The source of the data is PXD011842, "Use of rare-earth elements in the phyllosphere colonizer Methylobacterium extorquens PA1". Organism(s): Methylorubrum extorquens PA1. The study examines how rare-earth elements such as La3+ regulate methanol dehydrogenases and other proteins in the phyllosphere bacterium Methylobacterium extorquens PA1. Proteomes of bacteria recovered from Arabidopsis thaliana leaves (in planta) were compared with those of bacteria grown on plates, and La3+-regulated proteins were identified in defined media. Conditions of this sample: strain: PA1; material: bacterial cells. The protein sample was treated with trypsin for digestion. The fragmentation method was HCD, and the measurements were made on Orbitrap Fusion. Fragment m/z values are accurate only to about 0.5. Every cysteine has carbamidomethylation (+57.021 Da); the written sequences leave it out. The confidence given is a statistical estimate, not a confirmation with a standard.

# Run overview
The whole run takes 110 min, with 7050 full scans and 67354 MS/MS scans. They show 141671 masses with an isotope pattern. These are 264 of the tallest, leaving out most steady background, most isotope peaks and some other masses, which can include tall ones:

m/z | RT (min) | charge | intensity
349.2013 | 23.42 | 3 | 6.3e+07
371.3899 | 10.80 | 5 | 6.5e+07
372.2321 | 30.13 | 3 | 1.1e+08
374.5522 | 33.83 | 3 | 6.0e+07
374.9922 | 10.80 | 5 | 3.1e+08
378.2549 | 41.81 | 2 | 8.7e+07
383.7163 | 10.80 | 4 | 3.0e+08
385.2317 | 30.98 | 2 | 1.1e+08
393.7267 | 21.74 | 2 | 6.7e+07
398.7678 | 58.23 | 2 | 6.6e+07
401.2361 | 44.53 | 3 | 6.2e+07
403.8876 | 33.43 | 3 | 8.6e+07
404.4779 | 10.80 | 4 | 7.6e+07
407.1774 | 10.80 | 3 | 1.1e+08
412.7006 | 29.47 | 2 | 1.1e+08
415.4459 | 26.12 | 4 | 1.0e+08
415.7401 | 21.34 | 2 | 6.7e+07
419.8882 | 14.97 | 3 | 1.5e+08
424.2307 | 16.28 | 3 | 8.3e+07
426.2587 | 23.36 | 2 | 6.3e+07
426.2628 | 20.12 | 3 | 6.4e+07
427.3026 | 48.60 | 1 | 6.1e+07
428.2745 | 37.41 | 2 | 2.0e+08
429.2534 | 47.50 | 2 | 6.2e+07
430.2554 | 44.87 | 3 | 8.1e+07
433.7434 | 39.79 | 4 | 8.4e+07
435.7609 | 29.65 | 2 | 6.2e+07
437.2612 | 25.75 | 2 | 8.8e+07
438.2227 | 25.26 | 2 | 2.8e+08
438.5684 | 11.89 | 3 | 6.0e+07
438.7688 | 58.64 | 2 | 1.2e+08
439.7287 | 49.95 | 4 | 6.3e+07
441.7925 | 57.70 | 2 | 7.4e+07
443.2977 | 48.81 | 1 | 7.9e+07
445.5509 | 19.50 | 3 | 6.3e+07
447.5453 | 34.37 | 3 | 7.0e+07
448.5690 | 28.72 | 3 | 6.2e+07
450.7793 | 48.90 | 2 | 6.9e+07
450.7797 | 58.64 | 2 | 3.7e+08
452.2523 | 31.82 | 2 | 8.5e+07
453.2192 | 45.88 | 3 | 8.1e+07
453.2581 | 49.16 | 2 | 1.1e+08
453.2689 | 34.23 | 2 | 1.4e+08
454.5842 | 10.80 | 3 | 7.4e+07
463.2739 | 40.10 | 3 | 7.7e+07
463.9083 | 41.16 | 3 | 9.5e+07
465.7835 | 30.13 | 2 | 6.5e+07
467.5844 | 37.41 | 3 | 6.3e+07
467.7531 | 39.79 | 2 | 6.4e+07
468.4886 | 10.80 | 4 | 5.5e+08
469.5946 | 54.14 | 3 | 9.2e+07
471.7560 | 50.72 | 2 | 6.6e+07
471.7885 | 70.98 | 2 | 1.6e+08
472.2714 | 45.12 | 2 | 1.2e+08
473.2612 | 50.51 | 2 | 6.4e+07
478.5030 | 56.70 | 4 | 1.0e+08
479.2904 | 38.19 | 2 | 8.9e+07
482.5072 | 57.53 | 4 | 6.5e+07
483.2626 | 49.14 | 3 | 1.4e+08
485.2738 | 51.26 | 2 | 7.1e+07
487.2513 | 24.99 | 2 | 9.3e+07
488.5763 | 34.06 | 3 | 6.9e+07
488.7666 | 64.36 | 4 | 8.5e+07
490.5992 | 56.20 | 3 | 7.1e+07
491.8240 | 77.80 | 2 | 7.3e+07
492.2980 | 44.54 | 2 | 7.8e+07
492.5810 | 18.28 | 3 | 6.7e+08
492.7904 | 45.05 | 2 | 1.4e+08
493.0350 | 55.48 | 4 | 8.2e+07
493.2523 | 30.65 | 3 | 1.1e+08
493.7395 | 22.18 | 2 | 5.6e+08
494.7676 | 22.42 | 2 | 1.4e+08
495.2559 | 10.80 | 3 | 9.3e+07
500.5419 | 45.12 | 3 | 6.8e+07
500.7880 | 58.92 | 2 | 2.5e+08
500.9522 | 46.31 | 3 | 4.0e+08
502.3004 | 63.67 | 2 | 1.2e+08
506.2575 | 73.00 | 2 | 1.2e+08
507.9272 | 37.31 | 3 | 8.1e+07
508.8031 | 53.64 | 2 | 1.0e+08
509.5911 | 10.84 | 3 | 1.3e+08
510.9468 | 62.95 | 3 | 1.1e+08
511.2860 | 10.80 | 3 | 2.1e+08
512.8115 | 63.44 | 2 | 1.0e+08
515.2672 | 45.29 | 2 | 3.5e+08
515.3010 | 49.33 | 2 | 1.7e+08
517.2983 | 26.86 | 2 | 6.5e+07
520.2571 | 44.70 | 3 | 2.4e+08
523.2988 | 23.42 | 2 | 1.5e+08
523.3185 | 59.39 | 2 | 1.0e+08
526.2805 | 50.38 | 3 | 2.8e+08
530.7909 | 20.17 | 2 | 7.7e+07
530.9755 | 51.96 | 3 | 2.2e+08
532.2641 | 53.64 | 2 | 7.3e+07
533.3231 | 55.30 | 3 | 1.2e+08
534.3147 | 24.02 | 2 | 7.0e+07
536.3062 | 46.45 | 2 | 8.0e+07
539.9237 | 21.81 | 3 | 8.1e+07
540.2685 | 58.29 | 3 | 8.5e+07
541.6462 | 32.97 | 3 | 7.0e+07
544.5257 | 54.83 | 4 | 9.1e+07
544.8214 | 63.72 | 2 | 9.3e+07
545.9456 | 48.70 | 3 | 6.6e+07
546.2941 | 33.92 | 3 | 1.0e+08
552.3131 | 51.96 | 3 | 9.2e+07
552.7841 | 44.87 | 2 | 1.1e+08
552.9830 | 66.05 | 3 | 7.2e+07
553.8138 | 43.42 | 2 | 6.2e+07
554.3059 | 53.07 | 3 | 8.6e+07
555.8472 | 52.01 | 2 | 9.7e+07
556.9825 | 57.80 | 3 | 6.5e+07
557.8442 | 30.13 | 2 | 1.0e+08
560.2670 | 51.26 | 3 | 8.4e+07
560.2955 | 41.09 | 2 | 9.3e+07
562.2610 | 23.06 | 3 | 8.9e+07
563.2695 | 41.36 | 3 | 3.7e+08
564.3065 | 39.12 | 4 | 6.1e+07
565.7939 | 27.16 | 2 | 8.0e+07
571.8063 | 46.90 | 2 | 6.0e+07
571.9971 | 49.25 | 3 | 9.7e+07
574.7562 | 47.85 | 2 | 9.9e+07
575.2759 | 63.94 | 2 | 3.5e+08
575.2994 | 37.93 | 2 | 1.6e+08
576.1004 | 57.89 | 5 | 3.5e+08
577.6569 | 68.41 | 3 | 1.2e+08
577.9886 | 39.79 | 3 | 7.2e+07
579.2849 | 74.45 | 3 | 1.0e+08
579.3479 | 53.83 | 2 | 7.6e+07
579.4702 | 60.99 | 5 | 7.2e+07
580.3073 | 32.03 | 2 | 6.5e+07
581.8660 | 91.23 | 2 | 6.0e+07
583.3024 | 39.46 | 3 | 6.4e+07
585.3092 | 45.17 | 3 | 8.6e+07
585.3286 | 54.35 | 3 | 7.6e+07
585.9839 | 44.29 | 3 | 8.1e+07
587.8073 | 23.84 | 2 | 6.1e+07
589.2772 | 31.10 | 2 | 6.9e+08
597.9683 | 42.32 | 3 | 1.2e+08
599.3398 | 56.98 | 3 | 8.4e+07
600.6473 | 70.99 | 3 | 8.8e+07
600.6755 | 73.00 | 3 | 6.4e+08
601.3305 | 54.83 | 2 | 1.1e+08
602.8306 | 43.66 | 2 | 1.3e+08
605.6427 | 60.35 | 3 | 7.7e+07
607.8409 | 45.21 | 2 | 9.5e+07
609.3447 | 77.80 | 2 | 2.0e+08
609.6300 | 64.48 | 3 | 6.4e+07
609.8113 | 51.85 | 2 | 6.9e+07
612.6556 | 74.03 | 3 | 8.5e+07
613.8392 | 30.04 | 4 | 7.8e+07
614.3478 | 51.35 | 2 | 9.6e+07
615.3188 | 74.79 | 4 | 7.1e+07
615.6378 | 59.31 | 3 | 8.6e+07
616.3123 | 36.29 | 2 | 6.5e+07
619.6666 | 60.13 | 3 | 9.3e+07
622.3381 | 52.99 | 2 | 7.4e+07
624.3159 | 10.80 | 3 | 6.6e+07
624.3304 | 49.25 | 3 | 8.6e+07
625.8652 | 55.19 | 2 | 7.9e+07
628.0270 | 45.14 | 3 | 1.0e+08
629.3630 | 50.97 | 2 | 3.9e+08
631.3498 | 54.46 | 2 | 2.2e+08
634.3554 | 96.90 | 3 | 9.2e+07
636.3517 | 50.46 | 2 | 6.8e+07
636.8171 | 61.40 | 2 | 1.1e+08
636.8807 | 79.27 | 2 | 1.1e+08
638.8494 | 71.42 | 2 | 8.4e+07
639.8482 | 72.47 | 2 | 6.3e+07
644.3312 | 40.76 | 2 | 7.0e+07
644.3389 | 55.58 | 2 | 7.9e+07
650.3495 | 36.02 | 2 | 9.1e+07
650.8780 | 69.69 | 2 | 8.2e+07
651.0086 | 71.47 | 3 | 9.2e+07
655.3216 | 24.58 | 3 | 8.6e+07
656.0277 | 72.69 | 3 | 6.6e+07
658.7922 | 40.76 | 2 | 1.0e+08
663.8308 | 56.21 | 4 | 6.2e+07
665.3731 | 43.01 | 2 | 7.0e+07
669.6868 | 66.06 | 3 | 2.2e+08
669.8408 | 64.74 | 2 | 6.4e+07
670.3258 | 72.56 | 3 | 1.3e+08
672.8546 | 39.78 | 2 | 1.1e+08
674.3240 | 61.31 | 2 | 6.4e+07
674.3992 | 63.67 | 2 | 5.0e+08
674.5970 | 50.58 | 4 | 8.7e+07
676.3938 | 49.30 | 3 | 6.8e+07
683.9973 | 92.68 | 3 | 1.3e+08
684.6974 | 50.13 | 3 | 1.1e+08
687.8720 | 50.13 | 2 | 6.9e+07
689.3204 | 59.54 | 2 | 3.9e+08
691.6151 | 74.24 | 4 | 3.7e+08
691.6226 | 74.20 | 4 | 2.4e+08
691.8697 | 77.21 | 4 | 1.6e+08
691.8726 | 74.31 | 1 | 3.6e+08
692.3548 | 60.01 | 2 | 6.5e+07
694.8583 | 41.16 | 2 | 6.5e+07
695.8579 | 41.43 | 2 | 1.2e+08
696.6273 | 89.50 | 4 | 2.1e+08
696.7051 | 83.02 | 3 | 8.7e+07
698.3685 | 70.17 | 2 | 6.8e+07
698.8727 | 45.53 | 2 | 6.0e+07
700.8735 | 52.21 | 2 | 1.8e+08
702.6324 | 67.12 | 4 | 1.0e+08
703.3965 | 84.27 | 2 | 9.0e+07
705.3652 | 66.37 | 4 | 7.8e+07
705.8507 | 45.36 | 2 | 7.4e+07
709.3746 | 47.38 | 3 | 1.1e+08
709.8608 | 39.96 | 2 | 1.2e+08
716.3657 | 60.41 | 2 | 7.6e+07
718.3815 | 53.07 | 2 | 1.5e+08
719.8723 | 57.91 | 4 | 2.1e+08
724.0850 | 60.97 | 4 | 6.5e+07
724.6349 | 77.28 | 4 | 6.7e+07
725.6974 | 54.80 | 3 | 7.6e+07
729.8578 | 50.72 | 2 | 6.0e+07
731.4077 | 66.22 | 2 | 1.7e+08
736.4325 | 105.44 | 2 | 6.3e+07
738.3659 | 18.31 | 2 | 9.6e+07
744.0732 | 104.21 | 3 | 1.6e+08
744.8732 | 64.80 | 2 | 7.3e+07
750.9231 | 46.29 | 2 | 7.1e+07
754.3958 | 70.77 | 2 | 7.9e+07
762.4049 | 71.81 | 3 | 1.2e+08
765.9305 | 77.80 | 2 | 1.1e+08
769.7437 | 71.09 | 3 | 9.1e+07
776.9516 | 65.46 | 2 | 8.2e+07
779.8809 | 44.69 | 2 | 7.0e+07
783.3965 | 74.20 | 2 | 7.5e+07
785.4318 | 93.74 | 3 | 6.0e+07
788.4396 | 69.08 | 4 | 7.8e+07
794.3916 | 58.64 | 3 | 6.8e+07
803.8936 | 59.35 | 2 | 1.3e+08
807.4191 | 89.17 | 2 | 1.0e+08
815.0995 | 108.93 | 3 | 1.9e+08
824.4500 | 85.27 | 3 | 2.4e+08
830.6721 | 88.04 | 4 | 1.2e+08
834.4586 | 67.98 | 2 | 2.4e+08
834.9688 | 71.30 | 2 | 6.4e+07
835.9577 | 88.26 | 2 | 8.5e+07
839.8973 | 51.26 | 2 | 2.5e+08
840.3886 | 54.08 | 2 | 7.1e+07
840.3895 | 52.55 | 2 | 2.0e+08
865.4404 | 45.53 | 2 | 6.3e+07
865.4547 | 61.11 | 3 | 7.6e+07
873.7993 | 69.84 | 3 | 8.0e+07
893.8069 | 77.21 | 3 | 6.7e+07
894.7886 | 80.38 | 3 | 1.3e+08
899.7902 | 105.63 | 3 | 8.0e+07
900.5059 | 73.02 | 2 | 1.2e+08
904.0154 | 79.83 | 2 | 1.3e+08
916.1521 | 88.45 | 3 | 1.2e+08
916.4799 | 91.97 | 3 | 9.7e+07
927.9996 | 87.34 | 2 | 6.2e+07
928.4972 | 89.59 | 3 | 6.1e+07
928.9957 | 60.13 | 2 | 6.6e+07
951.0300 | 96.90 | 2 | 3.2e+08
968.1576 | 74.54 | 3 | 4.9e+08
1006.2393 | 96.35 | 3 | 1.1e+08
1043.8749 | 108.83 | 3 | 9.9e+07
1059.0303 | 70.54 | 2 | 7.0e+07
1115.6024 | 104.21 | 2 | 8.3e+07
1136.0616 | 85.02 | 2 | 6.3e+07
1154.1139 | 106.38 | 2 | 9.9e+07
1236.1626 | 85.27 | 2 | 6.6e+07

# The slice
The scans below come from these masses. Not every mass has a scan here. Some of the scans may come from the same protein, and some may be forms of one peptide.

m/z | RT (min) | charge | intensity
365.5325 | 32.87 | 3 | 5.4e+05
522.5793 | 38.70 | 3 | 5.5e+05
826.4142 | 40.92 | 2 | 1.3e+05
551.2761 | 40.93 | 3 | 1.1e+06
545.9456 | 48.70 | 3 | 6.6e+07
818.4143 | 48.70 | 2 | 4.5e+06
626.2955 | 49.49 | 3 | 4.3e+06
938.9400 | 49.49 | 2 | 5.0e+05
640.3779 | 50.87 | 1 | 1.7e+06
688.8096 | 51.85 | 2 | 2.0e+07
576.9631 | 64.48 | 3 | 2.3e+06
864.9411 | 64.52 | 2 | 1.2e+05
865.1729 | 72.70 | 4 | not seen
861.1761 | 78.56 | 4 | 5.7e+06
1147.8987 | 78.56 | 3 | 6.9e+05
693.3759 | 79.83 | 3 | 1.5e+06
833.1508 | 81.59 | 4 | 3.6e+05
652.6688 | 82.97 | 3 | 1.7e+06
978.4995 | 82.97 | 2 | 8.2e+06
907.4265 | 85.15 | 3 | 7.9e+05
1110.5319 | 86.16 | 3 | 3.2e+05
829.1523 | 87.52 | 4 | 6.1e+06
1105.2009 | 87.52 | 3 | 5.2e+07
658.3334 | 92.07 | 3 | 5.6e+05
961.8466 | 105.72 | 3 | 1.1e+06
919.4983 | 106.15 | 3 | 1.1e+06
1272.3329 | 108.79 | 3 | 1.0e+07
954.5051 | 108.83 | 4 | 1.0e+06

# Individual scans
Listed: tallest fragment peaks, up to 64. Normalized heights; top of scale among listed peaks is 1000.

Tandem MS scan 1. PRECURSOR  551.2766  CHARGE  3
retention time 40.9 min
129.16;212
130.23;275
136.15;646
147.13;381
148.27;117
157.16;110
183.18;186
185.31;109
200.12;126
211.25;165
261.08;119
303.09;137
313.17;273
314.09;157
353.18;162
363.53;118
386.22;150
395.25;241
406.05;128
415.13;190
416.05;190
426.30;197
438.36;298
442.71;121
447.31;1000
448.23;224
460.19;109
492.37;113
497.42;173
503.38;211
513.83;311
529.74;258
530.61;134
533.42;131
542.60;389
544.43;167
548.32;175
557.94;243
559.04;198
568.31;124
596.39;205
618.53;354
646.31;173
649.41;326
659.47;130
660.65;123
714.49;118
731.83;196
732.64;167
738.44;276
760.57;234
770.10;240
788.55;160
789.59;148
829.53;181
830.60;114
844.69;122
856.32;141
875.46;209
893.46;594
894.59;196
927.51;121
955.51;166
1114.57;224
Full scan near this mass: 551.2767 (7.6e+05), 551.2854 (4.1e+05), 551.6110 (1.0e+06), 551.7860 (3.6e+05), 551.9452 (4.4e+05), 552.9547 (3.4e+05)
Sequences that fit:
  IPSGAIGYPM(ox)TYTHK (0.99)
Peaks accounted for: 147.13: y1 +K | 548.32: y4 +YTH | 649.41: y5 +T | 893.46: y7 +PM(ox) | 447.31: y7++ | 353.18: y8+++ +Y | 770.10: y14++ | 513.83: y14+++ | 211.25: b2 +IP | 426.30: b5 +SGA | 596.39: b7 +IG | 129.16: y1-H2O | 875.46: y7-H2O | 183.18: a2 | 136.15: Y immonium | 894.59: y7 iso1

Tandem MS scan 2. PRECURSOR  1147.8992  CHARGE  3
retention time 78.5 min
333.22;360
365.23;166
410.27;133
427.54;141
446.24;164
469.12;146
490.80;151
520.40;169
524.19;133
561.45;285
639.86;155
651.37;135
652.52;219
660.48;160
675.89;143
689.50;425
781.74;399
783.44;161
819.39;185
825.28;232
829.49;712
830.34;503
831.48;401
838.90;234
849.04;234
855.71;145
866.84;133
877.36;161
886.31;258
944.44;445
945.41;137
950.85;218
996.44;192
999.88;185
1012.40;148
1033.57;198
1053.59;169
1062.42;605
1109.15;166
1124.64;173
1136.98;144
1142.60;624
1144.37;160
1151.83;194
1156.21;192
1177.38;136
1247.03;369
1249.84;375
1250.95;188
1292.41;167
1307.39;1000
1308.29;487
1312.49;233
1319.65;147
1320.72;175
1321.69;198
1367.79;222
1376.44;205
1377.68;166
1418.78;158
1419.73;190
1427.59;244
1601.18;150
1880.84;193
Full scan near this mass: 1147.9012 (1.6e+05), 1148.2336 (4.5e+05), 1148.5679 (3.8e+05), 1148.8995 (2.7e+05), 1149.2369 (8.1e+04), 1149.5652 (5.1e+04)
Sequences that fit:
  KLANYTQMGGGVVVFSLDGKGPYDDPNVGEWK (0.90)
Peaks accounted for: 333.22: y2 +WK | 829.49: y7 | 944.44: y8 +D | 1319.65: y11 +PYD | 781.74: y14++ +GKG | 838.90: y15++ +D | 1012.40: y18++ +FSL | 1247.03: y24++ | 1312.49: y25++ +M | 1376.44: y26++ +Q | 1601.18: y30++ | 819.39: b7 | 561.45: b11++ | 1418.78: b14 +VVV | 783.44: b15++ +F | 1880.84: b18 +SLD | 1033.57: b20++ +GK | 689.50: b20+++ | 1249.84: b24++ | 1307.39: b25++ +D | 410.27: b4-NH3 or b7++ | 660.48: b13++ or y11++ | 1062.42: b21++ or y19++ | 945.41: y8 iso1

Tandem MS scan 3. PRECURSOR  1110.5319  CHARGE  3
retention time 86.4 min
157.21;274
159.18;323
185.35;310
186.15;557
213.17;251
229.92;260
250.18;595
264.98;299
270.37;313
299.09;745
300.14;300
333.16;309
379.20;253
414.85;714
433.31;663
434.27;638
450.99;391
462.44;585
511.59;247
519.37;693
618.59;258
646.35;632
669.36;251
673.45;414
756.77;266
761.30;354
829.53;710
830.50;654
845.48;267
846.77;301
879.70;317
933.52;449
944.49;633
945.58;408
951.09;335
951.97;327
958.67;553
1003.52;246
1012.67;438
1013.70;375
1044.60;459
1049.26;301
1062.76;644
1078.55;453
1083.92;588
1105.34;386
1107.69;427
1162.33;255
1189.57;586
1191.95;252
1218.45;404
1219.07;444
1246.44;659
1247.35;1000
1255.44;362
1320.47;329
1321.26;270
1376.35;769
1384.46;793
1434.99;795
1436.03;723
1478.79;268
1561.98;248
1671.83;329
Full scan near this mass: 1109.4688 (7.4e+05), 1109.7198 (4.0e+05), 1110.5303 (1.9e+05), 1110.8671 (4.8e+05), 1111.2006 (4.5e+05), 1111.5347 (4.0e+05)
Relative to scan 2, the neutral mass is about 112.10 Da lighter. Recurring here: that scan's y2, y7, y8 and y18++. Shifted by that mass, divided by the ion's charge: that scan's y26++ to 1320.47 (y25++ here).
Sequences that fit:
  LANYTQM(ox)GGGVVVFSLDGKGPYDDPNVGEWK (0.99)
Peaks accounted for: 333.16: y2 +WK | 519.37: y4 +GE | 618.59: y5 +V | 829.53: y7 +PN | 944.49: y8 +D | 1561.98: y14 | 1012.67: y18++ | 1218.45: y23++ | 1320.47: y25++ +M(ox)G | 1384.46: y26++ +Q | 1049.26: y29+++ +NYT | 185.35: b2 +LA | 299.09: b3 +N | 1003.52: y18-H2O++ | 673.45: b6-H2O | 157.21: a2 | 462.44: y3 or b4 | 1189.57: y22++ or b12-H2O | 1434.99: y27++ or b28++ | 159.18: W immonium | 945.58: y8 iso1

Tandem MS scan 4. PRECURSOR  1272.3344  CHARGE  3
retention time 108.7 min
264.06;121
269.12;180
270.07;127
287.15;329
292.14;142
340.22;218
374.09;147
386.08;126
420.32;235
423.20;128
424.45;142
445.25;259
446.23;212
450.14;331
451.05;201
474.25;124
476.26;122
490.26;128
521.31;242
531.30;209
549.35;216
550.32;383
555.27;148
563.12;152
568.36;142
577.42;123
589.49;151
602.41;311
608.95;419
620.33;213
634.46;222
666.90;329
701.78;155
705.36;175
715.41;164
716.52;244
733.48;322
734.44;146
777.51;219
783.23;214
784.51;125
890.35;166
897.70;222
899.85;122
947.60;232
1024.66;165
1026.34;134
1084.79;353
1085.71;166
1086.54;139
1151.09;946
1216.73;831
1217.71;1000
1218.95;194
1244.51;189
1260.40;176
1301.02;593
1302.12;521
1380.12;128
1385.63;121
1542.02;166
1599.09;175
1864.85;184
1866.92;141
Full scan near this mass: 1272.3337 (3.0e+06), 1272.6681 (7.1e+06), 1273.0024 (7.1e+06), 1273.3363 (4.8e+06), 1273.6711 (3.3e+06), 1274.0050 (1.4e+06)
Sequences that fit:
  GTQYVAIYYGVGGWPGVGLVFDLADPTAGLGAVGAFKK (0.90)
Peaks accounted for: 550.32: y5 | 777.51: y8 +GAV | 947.60: y10 +GL | 474.25: y10++ | 1216.73: y13 +PTA | 608.95: y13++ | 1301.02: y27++ | 1542.02: y31++ | 287.15: b3 +GTQ | 450.14: b4 +Y | 549.35: b5 +V | 620.33: b6 +A | 733.48: b7 +I | 476.26: y4-NH3 | 269.12: b3-H2O | 531.30: b5-H2O | 602.41: b6-H2O | 715.41: b7-H2O | 521.31: a5 | 734.44: b7 iso1

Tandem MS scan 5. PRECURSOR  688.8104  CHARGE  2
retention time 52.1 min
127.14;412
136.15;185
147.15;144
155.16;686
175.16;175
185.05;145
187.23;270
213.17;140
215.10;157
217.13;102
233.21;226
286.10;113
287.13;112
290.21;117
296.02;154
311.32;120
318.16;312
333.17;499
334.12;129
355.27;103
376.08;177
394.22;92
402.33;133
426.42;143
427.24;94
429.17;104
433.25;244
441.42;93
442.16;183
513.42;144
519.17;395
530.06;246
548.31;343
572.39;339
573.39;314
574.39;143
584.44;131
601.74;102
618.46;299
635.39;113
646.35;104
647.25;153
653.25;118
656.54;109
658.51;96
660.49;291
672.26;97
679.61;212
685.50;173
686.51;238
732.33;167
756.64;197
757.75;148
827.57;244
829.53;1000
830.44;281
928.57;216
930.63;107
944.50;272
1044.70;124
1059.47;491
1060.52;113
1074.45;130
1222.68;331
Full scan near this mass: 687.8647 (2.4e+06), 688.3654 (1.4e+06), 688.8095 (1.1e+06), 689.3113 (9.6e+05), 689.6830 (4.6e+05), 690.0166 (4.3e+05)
Relative to scan 2, this peptide measures about 2065.07 Da lighter. The peaks in common include scan 2's y2, y7 and y8.
Sequences that fit:
  GPYDDPNVGEWK (0.99)
Peaks accounted for: 147.15: y1 +K | 333.17: y2 +W | 519.17: y4 +GE | 618.46: y5 +V | 732.33: y6 +N | 829.53: y7 +P | 944.50: y8 +D | 1059.47: y9 +D | 1222.68: y10 +Y | 660.49: y11++ +P | 155.16: b2 +GP | 318.16: b3 +Y | 433.25: b4 +D | 548.31: b5 +D | 127.14: a2 | 290.21: a3 | 136.15: Y immonium | 830.44: y7 iso1 | 1060.52: y9 iso1

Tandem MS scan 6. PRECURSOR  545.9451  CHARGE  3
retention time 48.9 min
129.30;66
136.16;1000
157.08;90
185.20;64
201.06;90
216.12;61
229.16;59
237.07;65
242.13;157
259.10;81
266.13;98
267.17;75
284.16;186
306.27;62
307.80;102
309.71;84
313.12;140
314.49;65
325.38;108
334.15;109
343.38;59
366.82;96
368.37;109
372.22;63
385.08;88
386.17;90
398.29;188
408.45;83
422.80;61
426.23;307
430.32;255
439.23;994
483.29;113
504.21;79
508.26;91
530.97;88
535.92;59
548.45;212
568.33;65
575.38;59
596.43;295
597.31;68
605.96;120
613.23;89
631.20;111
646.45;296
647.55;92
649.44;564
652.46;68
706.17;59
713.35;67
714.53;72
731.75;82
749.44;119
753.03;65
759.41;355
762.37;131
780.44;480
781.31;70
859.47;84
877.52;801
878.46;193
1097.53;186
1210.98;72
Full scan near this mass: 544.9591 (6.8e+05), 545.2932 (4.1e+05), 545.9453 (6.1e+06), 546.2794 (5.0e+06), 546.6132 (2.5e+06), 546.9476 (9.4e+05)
Against scan 1, this peptide measures about 15.99 Da lighter. The peaks in common include scan 1's b5, b7, y4 and y5. Moved by the same mass, divided by the ion's charge: scan 1's y7 to 877.52, y7++ to 439.23.
Sequences that fit:
  IPSGAIGYPMTYTHK (0.99)
Peaks accounted for: 284.16: y2 +HK | 548.45: y4 +YT | 649.44: y5 +T | 325.38: y5++ | 780.44: y6 +M | 877.52: y7 +P | 439.23: y7++ | 1097.53: y9 +GY | 366.82: y9+++ | 605.96: y10++ +I | 713.35: y13++ +SGA | 426.23: b5 | 596.43: b7 +IG | 759.41: b8 +Y | 859.47: y7-H2O | 430.32: y7-H2O++ | 753.03: y14-H2O++ | 535.92: b11-H2O++ | 398.29: a5 or y10-H2O+++ | 762.37: y14++ or y6-H2O | 136.16: Y immonium | 597.31: b7 iso1 | 781.31: y6 iso1 | 878.46: y7 iso1

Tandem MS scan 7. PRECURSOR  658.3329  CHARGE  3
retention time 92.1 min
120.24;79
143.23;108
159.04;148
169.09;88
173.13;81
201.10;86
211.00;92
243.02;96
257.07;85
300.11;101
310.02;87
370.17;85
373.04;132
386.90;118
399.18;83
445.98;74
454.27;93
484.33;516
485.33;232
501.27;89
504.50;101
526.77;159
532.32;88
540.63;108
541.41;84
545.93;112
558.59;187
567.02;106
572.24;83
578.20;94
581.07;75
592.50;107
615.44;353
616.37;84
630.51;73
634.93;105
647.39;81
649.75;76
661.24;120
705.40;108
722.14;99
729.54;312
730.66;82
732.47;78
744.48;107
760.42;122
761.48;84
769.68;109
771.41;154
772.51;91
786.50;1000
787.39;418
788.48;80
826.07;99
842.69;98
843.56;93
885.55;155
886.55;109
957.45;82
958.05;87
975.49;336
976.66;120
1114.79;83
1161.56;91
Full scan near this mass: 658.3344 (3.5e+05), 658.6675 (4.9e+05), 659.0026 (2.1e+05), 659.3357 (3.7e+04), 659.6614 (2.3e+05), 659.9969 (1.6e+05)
Sequences that fit:
  AASVDGEMVDLVGNMPLVR (0.99)
Peaks accounted for: 484.33: y4 | 615.44: y5 +M | 729.54: y6 +N | 786.50: y7 +G | 885.55: y8 +V | 143.23: b2 +AA | 501.27: b6 | 630.51: b7 +E | 975.49: b10 +MVD | 957.45: b10-H2O | 616.37: y5 iso1 | 730.66: y6 iso1 | 787.39: y7 iso1 | 886.55: y8 iso1 | 976.66: b10 iso1

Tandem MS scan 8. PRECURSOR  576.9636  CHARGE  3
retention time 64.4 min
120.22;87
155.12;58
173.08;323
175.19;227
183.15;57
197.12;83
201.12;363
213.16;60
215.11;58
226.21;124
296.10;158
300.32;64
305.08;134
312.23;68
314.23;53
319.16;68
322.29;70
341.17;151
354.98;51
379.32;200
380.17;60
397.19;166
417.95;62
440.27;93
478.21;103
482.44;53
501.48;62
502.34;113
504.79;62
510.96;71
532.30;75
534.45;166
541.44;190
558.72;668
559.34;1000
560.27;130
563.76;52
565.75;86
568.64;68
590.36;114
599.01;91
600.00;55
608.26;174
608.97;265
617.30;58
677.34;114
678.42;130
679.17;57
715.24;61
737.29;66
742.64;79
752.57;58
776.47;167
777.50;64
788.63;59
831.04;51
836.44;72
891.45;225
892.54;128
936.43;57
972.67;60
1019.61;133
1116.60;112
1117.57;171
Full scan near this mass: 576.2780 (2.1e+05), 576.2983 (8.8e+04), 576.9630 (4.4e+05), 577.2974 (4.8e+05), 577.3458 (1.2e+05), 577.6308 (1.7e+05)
Sequences that fit:
  EAITVVPQDVSMFHR (0.99)
Peaks accounted for: 175.19: y1 +R | 312.23: y2 +H | 590.36: y4 +MF | 677.34: y5 +S | 776.47: y6 +V | 891.45: y7 +D | 1019.61: y8 +Q | 1116.60: y9 +P | 558.72: y9++ | 608.26: y10++ +V | 201.12: b2 +EA | 314.23: b3 +I | 183.15: b2-H2O | 397.19: b4-H2O | 173.08: a2 | 120.22: F immonium | 777.50: y6 iso1 | 892.54: y7 iso1

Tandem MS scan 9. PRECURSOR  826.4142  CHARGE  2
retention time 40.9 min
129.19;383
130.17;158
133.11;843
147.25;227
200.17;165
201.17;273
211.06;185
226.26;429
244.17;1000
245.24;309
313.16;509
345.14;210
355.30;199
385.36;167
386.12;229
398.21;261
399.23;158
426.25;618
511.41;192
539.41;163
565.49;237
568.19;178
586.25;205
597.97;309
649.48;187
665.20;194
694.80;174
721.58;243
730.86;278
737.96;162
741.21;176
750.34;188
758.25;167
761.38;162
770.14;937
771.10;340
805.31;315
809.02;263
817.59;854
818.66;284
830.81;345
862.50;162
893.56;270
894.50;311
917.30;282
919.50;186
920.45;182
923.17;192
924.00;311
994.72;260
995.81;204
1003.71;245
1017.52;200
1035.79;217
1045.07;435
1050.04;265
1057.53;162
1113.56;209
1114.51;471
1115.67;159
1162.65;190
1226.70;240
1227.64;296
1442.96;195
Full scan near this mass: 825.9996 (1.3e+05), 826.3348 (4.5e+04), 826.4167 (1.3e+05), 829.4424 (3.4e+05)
Same neutral mass as scan 1, in a different charge state and at about the same time. Shared peaks include that scan's b2, b5, y1, y7 and y14++.
Sequences that fit:
  IPSGAIGYPM(ox)TYTHK (0.99)
Peaks accounted for: 147.25: y1 +K | 385.36: y3 +TH | 893.56: y7 | 1113.56: y9 +GY | 1226.70: y10 +I | 721.58: y13++ +SGA | 770.14: y14++ +P | 211.06: b2 +IP | 355.30: b4 +SG | 426.25: b5 +A | 539.41: b6 +I | 1003.71: b10 | 129.19: y1-H2O | 398.21: a5 | 511.41: a6 | 649.48: y5 or y11++ | 817.59: precursor-H2O++

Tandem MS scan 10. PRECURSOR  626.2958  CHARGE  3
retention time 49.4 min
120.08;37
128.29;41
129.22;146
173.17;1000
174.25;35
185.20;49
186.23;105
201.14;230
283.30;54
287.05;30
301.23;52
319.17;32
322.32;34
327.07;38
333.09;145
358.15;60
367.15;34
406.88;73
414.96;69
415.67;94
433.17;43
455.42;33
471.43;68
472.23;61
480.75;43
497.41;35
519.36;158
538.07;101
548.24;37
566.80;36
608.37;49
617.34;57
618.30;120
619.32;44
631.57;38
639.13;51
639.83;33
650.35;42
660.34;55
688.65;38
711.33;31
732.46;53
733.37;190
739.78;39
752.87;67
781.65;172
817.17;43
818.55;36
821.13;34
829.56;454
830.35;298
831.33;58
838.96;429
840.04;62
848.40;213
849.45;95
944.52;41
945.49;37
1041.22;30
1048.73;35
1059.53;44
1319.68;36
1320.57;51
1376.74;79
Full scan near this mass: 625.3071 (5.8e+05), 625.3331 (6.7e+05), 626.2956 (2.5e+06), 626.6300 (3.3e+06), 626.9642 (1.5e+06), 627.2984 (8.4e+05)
Relative to scan 5, the neutral mass is about 500.26 Da heavier. Shared peaks include that scan's y2, y4, y5, y6, y7, y8, y9 and y11++. Shifted by that mass: that scan's b3 to 818.55 (b8 here).
Sequences that fit:
  SLDGKGPYDDPNVGEWK (0.99)
Peaks accounted for: 333.09: y2 +WK | 519.36: y4 +GE | 618.30: y5 +V | 732.46: y6 +N | 829.56: y7 +P | 415.67: y7++ | 944.52: y8 +D | 1059.53: y9 +D | 1319.68: y11 +PY | 660.34: y11++ | 1376.74: y12 +G | 752.87: y13++ +K | 781.65: y14++ +G | 838.96: y15++ +D | 201.14: b2 +SL | 818.55: b8 | 129.22: y1-H2O | 173.17: a2 | 619.32: y5 iso1

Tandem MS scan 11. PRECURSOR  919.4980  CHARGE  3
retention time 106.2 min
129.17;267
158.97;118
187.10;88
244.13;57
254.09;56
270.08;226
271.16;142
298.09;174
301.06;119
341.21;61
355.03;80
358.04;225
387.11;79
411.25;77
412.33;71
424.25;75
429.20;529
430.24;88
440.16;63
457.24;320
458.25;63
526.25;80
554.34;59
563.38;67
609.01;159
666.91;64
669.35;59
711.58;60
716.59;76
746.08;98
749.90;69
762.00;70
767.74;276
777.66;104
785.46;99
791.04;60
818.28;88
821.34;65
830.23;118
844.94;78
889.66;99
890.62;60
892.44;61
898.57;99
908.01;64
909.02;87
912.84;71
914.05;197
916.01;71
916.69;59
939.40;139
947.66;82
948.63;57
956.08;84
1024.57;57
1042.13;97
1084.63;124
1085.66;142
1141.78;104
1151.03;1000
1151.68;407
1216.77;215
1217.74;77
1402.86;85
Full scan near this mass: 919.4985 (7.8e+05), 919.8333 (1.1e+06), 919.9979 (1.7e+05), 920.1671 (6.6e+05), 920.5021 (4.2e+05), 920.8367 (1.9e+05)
Compared with scan 4, this peptide measures about 1058.51 Da lighter. Recurring here: scan 4's y8, y10, y13 and y13++.
Sequences that fit:
  GVGGWPGVGLVFDLADPTAGLGAVGAFKK (0.90)
Peaks accounted for: 777.66: y8 | 947.66: y10 +GL | 1216.77: y13 +PTA | 609.01: y13++ | 1402.86: y15 +AD | 889.66: y18++ +FDL | 939.40: y19++ +V | 1151.03: y24++ | 767.74: y24+++ | 457.24: b5 | 554.34: b6 +P | 1141.78: y24-H2O++ | 429.20: a5 | 526.25: a6 | 129.17: a2 or y1-H2O | 458.25: b5 iso1 | 948.63: y10 iso1 | 1217.74: y13 iso1

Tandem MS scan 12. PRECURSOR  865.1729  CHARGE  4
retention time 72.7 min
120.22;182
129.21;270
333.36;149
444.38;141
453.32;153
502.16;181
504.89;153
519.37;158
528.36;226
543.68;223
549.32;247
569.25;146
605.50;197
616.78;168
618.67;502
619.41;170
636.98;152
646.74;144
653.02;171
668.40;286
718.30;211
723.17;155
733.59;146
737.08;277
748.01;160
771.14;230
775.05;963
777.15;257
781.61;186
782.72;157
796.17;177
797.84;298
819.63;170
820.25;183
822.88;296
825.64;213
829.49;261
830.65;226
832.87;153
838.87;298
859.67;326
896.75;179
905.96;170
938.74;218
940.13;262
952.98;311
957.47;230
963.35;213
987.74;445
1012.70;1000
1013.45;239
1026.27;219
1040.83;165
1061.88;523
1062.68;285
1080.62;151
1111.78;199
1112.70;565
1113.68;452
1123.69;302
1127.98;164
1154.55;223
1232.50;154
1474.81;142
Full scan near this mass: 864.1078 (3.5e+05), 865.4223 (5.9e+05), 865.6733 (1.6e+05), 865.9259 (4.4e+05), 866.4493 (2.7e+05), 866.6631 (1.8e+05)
Relative to scan 2, this peptide measures about 15.99 Da heavier. The peaks in common include scan 2's b7, y2, y7, y14++ and y18++. Moved by the same mass, divided by the ion's charge: that scan's b11++ to 569.25.
Sequences that fit:
  KLANYTQM(ox)GGGVVVFSLDGKGPYDDPNVGEWK (0.90)
Peaks accounted for: 333.36: y2 +WK | 519.37: y4 +GE | 829.49: y7 +PNV | 781.61: y14++ | 1012.70: y18++ | 1061.88: y19++ +V | 1111.78: y20++ +V | 819.63: b7 | 1080.62: b10 +M(ox)GG | 569.25: b11++ +G | 668.40: b13++ +VV | 502.16: y4-NH3 | 940.13: b18-H2O++ | 618.67: b12++ or y5 | 838.87: y15++ or b24+++ | 120.22: F immonium

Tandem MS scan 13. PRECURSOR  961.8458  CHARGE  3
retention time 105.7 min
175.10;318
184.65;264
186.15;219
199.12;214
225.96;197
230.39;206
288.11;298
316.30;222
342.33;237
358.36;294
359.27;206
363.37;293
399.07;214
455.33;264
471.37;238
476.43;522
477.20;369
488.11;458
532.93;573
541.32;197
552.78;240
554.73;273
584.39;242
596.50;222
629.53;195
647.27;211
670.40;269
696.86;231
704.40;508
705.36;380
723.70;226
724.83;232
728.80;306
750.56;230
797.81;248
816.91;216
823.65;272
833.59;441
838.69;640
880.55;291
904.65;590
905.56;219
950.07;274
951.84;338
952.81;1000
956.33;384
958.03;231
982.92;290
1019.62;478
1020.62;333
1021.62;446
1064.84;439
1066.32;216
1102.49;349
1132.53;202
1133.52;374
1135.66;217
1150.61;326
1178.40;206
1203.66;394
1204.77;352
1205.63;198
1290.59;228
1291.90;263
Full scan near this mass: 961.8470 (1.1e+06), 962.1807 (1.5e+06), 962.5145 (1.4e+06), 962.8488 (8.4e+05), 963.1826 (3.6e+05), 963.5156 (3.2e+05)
Sequences that fit:
  AILKDSPILLLDEATSALDAESEEAIR (0.99)
Peaks accounted for: 175.10: y1 +R | 288.11: y2 +I | 704.40: y6 | 833.59: y7 +E | 904.65: y8 +A | 1019.62: y9 +D | 1132.53: y10 +L | 1203.66: y11 +A | 541.32: b5 | 363.37: b7++ +SP | 838.69: b8 +I | 951.84: b9 +L | 476.43: b9++ | 1064.84: b10 +L | 532.93: b10++ | 647.27: b12++ +LD | 797.81: b15++ +EAT | 342.33: y3-NH3 | 471.37: y4-NH3 | 1290.59: y12 or b25-NH3++ | 956.33: precursor-H2O+++ | 905.56: y8 iso1 | 1020.62: y9 iso1 | 1204.77: y11 iso1

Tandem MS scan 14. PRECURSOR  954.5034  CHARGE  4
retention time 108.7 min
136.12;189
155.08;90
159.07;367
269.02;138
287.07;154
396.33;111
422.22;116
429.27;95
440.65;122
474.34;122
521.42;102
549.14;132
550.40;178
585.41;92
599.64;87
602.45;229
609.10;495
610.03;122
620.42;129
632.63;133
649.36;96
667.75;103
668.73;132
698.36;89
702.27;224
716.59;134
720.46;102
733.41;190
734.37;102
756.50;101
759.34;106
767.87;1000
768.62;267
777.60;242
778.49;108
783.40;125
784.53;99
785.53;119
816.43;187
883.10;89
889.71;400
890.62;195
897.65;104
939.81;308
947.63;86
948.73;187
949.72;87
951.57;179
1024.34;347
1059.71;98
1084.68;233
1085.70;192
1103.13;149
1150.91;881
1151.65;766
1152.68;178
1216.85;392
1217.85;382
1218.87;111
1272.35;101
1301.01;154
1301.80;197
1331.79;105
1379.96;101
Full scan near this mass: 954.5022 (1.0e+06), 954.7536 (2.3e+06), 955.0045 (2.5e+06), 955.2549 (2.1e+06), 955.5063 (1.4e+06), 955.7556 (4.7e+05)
Same neutral mass as scan 4, in a different charge state and at about the same time. Shared peaks include that scan's b7, y5, y8, y10, y10++, y13, y13++ and y27++.
Sequences that fit:
  GTQYVAIYYGVGGWPGVGLVFDLADPTAGLGAVGAFKK (0.99)
Peaks accounted for: 550.40: y5 | 649.36: y6 +V | 720.46: y7 +A | 777.60: y8 +G | 890.62: y9 +L | 947.63: y10 +G | 474.34: y10++ | 1216.85: y13 +PTA | 609.10: y13++ | 1331.79: y14 +D | 889.71: y18++ | 1024.34: y21++ +GLV | 767.87: y24+++ +PGV | 1272.35: y26++ +GW | 1301.01: y27++ +G | 287.07: b3 +GTQ | 620.42: b6 +YVA | 733.41: b7 +I | 1059.71: b9 +YY | 422.22: a4 or y3 | 1150.91: y24++ or b22++ | 136.12: Y immonium | 734.37: b7 iso1 | 778.49: y8 iso1

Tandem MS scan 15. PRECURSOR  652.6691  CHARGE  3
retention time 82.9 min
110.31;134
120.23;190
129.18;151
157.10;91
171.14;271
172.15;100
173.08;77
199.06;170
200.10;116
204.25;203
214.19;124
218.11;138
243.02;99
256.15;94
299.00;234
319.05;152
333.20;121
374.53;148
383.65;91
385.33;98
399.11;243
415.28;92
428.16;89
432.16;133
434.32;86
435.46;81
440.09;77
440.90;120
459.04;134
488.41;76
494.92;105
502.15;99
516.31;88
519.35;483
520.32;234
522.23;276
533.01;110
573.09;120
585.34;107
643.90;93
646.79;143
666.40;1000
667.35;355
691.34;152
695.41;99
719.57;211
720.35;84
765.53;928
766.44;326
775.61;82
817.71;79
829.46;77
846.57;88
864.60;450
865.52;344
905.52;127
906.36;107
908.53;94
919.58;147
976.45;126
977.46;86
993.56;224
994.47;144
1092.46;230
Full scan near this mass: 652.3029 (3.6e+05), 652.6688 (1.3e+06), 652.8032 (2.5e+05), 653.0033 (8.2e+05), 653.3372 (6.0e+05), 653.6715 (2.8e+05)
Sequences that fit:
  LANYTQMGGGVVVFSLDGK (0.99)
Peaks accounted for: 204.25: y2 +GK | 319.05: y3 +D | 432.16: y4 +L | 519.35: y5 +S | 666.40: y6 +F | 765.53: y7 +V | 864.60: y8 +V | 829.46: y16++ | 691.34: b6 | 440.09: b8++ +MG | 993.56: b10 +GG | 1092.46: b11 +V | 719.57: b14++ +VVF | 905.52: b18++ | 129.18: y1-H2O | 415.28: y4-NH3 | 846.57: y8-H2O | 488.41: b10-H2O++ | 157.10: a2 | 434.32: a4 | 646.79: precursor-H2O+++ | 120.23: F immonium | 667.35: y6 iso1 | 766.44: y7 iso1 | 994.47: b10 iso1

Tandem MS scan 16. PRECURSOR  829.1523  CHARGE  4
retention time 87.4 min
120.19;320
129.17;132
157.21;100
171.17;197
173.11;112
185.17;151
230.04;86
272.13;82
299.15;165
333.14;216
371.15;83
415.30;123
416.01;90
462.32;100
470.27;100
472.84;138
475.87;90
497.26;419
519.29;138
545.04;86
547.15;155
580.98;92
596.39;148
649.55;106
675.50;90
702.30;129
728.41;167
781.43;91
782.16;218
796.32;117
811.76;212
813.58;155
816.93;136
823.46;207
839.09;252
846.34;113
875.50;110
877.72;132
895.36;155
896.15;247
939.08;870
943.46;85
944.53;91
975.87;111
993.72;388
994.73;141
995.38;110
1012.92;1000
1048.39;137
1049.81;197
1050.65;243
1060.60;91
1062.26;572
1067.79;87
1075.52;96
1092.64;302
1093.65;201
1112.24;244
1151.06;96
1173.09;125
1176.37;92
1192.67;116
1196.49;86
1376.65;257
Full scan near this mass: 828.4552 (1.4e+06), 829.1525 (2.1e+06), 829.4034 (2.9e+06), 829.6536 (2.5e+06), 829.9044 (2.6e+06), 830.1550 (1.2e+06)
Compared with scan 3, the neutral mass is about 15.99 Da lighter. Shared peaks include that scan's b2, b3, y2, y4, y8 and y18++.
Sequences that fit:
  LANYTQMGGGVVVFSLDGKGPYDDPNVGEWK (0.99)
Peaks accounted for: 333.14: y2 +WK | 519.29: y4 +GE | 415.30: y7++ +PNV | 944.53: y8 +D | 472.84: y8++ | 1376.65: y12 | 781.43: y14++ +GK | 839.09: y15++ +D | 895.36: y16++ +L | 939.08: y17++ +S | 1012.92: y18++ +F | 675.50: y18+++ | 1062.26: y19++ +V | 1067.79: y30+++ | 185.17: b2 +LA | 299.15: b3 +N | 993.72: b10 | 497.26: b10++ | 1092.64: b11 +V | 129.17: y1-H2O | 1075.52: b11-NH3 | 157.21: a2 | 462.32: y3 or b4 | 120.19: F immonium | 994.73: b10 iso1 | 1093.65: b11 iso1

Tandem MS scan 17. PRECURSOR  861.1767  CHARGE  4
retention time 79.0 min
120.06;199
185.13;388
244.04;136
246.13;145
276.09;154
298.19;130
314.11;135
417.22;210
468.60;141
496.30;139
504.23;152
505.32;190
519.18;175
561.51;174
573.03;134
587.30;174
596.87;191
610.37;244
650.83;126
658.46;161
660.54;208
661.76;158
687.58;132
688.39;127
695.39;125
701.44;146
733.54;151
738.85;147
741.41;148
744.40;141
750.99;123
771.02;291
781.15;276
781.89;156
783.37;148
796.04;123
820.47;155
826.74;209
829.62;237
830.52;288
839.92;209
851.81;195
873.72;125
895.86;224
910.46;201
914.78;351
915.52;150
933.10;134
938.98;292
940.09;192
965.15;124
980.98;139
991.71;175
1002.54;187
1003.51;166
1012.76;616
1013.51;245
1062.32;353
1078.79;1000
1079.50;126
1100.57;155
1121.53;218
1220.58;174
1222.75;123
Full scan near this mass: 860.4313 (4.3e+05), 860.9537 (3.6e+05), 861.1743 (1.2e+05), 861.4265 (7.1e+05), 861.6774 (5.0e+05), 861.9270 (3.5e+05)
Same neutral mass as scan 2, in a different charge state. Recurring here: scan 2's b11++, b15++, y7 and y18++.
Sequences that fit:
  KLANYTQMGGGVVVFSLDGKGPYDDPNVGEWK (0.90)
Peaks accounted for: 519.18: y4 | 829.62: y7 +PNV | 895.86: y16++ | 938.98: y17++ +S | 1012.76: y18++ +F | 504.23: b9++ | 1121.53: b11 +GG | 561.51: b11++ | 1220.58: b12 +V | 783.37: b15++ +VVF | 660.54: b13++ or y11++ | 1062.32: b21++ or y19++ | 120.06: F immonium

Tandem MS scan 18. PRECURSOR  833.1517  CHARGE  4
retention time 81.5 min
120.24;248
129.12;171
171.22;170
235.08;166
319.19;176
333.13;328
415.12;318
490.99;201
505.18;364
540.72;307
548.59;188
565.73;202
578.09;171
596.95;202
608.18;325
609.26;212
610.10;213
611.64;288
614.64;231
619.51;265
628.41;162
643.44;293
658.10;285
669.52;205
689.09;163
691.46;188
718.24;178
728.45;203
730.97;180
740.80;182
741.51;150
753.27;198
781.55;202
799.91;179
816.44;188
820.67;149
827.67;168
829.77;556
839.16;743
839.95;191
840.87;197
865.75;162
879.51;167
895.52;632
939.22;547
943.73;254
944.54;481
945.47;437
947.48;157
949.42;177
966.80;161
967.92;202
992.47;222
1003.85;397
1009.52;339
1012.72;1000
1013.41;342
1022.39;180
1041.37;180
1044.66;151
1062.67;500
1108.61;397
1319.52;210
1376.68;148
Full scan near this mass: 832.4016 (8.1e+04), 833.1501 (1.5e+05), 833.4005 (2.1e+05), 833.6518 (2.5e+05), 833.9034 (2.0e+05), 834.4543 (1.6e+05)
Same neutral mass as scan 3, at another charge, but 5 min earlier. Shared peaks include that scan's y2, y8 and y18++.
Sequences that fit:
  LANYTQM(ox)GGGVVVFSLDGKGPYDDPNVGEWK (0.99)
Peaks accounted for: 333.13: y2 +WK | 944.54: y8 | 1376.68: y12 | 689.09: y12++ | 781.55: y14++ +GK | 839.16: y15++ +D | 939.22: y17++ +SL | 1012.72: y18++ +F | 741.51: y20+++ +VV | 691.46: b6 | 1009.52: b10 | 1108.61: b11 +V | 827.67: b16++ | 129.12: y1-H2O | 992.47: b10-NH3 | 895.52: b8 or y16++ | 120.24: F immonium

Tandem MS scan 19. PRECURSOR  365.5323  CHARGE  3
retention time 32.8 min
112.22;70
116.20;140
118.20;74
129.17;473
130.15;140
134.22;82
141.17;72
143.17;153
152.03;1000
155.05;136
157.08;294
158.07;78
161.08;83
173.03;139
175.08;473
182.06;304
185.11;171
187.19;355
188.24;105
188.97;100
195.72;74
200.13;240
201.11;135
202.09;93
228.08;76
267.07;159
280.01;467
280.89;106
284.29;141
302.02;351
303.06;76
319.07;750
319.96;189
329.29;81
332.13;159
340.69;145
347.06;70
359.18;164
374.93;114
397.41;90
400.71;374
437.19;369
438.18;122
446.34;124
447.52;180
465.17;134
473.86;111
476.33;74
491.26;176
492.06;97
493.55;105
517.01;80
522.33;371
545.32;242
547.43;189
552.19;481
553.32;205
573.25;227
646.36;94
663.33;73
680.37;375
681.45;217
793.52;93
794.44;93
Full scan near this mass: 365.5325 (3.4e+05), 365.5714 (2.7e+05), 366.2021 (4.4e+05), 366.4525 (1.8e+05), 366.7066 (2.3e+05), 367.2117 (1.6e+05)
Sequences that fit:
  LSTLKDFDR (0.99)
Peaks accounted for: 175.08: y1 +R | 437.19: y3 +FD | 552.19: y4 +D | 680.37: y5 +K | 340.69: y5++ | 793.52: y6 +L | 397.41: y6++ | 491.26: y8++ +ST | 302.02: b3 +LST | 157.08: y1-H2O | 663.33: y5-NH3 | 173.03: a2 | 438.18: y3 iso1 | 553.32: y4 iso1 | 681.45: y5 iso1

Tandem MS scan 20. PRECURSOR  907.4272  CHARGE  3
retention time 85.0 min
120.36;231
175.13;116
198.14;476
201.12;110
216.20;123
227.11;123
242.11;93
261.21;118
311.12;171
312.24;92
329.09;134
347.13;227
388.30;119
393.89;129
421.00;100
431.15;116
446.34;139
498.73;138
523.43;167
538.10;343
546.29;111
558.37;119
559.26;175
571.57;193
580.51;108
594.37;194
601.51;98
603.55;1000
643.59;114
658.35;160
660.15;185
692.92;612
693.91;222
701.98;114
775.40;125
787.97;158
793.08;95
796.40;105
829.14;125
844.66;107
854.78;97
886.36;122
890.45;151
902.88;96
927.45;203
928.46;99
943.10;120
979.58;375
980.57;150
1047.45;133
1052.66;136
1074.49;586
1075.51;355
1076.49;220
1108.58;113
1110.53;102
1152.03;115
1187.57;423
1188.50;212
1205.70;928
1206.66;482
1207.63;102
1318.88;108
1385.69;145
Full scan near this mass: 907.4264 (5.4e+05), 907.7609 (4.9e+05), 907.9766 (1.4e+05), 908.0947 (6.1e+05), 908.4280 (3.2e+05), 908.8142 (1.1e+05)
Sequences that fit:
  AAEAAHCTDFIQSLPEGFDTIVGDR (0.99)
Peaks accounted for: 175.13: y1 +R | 347.13: y3 +GD | 446.34: y4 +V | 559.26: y5 +I | 775.40: y7 +DT | 388.30: y7++ | 979.58: y9 +GF | 1108.58: y10 +E | 1205.70: y11 +P | 603.55: y11++ | 1318.88: y12 +L | 660.15: y12++ | 927.45: b9 | 1074.49: b10 +F | 538.10: b10++ | 594.37: b11++ +I | 658.35: b12++ +Q | 701.98: b13++ +S | 692.92: b13-H2O++ | 1187.57: b11 or b22++ | 120.36: F immonium | 928.46: b9 iso1 | 980.57: y9 iso1 | 1075.51: b10 iso1 | 1206.66: y11 iso1

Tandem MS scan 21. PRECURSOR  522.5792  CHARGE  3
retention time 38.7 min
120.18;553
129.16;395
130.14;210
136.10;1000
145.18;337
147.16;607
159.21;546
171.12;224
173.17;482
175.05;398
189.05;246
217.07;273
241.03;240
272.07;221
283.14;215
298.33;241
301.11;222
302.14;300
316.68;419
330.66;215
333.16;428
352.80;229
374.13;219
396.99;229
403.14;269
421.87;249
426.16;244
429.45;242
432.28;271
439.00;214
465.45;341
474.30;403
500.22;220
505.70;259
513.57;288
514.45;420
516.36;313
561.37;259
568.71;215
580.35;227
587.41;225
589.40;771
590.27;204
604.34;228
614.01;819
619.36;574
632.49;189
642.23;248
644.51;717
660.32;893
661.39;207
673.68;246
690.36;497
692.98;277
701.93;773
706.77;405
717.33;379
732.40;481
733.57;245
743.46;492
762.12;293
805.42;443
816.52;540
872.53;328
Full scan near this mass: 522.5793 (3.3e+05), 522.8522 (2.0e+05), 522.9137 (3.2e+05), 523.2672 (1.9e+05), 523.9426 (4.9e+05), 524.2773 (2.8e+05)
Sequences that fit:
  YGRPDATDEEVWK (0.99)
Peaks accounted for: 147.16: y1 +K | 333.16: y2 +W | 432.28: y3 +V | 561.37: y4 +E | 690.36: y5 +E | 805.42: y6 +D | 403.14: y6++ | 673.68: y11++ | 701.93: y12++ +G | 189.05: b3++ +YGR | 474.30: b4 +P | 589.40: b5 +D | 660.32: b6 +A | 330.66: b6++ | 439.00: b8++ +TD | 129.16: y1-H2O | 692.98: y12-H2O++ | 136.10: Y immonium | 159.21: W immonium | 590.27: b5 iso1 | 661.39: b6 iso1

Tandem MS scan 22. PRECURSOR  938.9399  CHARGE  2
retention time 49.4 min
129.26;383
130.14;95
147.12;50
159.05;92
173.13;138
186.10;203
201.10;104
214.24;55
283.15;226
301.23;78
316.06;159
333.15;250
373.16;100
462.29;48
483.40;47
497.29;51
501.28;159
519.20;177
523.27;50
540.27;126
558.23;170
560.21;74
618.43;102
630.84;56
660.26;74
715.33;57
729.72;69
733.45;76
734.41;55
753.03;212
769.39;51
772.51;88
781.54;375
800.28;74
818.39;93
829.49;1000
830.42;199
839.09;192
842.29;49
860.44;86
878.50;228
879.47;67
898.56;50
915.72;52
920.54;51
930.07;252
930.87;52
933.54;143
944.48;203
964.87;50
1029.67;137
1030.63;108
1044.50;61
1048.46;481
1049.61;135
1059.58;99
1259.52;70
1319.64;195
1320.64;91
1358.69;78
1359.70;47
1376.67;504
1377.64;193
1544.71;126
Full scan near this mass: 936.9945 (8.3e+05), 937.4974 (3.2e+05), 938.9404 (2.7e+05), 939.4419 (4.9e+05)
The same neutral mass as scan 10, in a different charge state and at about the same time. The peaks in common include that scan's y8, y9, y11, y11++, y12, y13++, y14++ and y15++.
Sequences that fit:
  SLDGKGPYDDPNVGEWK (0.99)
Peaks accounted for: 147.12: y1 +K | 333.15: y2 +W | 462.29: y3 +E | 519.20: y4 +G | 618.43: y5 +V | 829.49: y7 +PN | 944.48: y8 +D | 1059.58: y9 +D | 1319.64: y11 +PY | 660.26: y11++ | 1376.67: y12 +G | 753.03: y13++ +K | 781.54: y14++ +G | 839.09: y15++ +D | 201.10: b2 +SL | 316.06: b3 +D | 373.16: b4 +G | 501.28: b5 +K | 558.23: b6 +G | 818.39: b8 +PY | 933.54: b9 +D | 1048.46: b10 +D | 1259.52: b12 +PN | 1544.71: b15 +VGE | 129.26: y1-H2O | 715.33: y6-NH3 | 483.40: b5-H2O | 540.27: b6-H2O | 800.28: b8-H2O | 173.13: a2 | 930.07: precursor-H2O++ | 159.05: W immonium | 830.42: y7 iso1 | 1049.61: b10 iso1 | 1320.64: y11 iso1 | 1377.64: y12 iso1

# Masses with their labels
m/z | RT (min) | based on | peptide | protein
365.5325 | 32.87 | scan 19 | LSTLKDFDR | ABC transporter (A0A1S1P6G6)
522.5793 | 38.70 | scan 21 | YGRPDATDEEVWK | ABC transporter (A0A1S1P6G6)
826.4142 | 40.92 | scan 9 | IPSGAIGYPM(ox)TYTHK | mxaF
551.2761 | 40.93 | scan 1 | IPSGAIGYPM(ox)TYTHK | mxaF
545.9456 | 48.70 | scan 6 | IPSGAIGYPMTYTHK | mxaF
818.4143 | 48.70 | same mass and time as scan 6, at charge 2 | IPSGAIGYPMTYTHK | mxaF
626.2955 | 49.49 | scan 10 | SLDGKGPYDDPNVGEWK | mxaF
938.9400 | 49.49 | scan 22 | SLDGKGPYDDPNVGEWK | mxaF
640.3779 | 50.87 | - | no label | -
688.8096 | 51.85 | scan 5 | GPYDDPNVGEWK | mxaF
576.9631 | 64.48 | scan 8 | EAITVVPQDVSMFHR | ABC transporter (A0A1S1P6G6)
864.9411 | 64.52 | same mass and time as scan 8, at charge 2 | EAITVVPQDVSMFHR | ABC transporter (A0A1S1P6G6)
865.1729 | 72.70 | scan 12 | KLANYTQM(ox)GGGVVVFSLDGKGPYDDPNVGEWK | mxaF
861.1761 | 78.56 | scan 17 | KLANYTQMGGGVVVFSLDGKGPYDDPNVGEWK | mxaF
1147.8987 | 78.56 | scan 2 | KLANYTQMGGGVVVFSLDGKGPYDDPNVGEWK | mxaF
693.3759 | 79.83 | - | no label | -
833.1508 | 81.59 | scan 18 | LANYTQM(ox)GGGVVVFSLDGKGPYDDPNVGEWK | mxaF
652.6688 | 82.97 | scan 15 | LANYTQMGGGVVVFSLDGK | mxaF
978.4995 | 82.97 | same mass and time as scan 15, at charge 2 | LANYTQMGGGVVVFSLDGK | mxaF
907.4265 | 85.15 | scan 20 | AAEAAHCTDFIQSLPEGFDTIVGDR | ABC transporter (A0A1S1P6G6)
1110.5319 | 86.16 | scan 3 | LANYTQM(ox)GGGVVVFSLDGKGPYDDPNVGEWK | mxaF
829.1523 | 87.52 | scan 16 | LANYTQMGGGVVVFSLDGKGPYDDPNVGEWK | mxaF
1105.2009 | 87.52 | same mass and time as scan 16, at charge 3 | LANYTQMGGGVVVFSLDGKGPYDDPNVGEWK | mxaF
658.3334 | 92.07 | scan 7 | AASVDGEMVDLVGNMPLVR | ABC transporter (A0A1S1P6G6)
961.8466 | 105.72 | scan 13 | AILKDSPILLLDEATSALDAESEEAIR | ABC transporter (A0A1S1P6G6)
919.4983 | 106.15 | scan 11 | GVGGWPGVGLVFDLADPTAGLGAVGAFKK | mxaF
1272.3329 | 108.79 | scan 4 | GTQYVAIYYGVGGWPGVGLVFDLADPTAGLGAVGAFKK | mxaF
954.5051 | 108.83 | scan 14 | GTQYVAIYYGVGGWPGVGLVFDLADPTAGLGAVGAFKK | mxaF

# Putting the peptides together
- Scans 1, 2, 3, 4, 5, 6, 9, 10, 11, 12, 14, 15, 16, 17, 18 and 22: 8 peptides of Methanol dehydrogenase, alpha subunit (mxaF, A0A1P8QPB7, Methylorubrum extorquens). These scans cover residues 539-622 of its 626 residues.
- Scans 7, 8, 13, 19, 20 and 21: 6 peptides of ABC transporter (BK022_10750, A0A1S1P6G6, Methylorubrum extorquens). These scans cover residues 199-217, 418-432, 440-477, 494-520 and 539-547 of its 588 residues.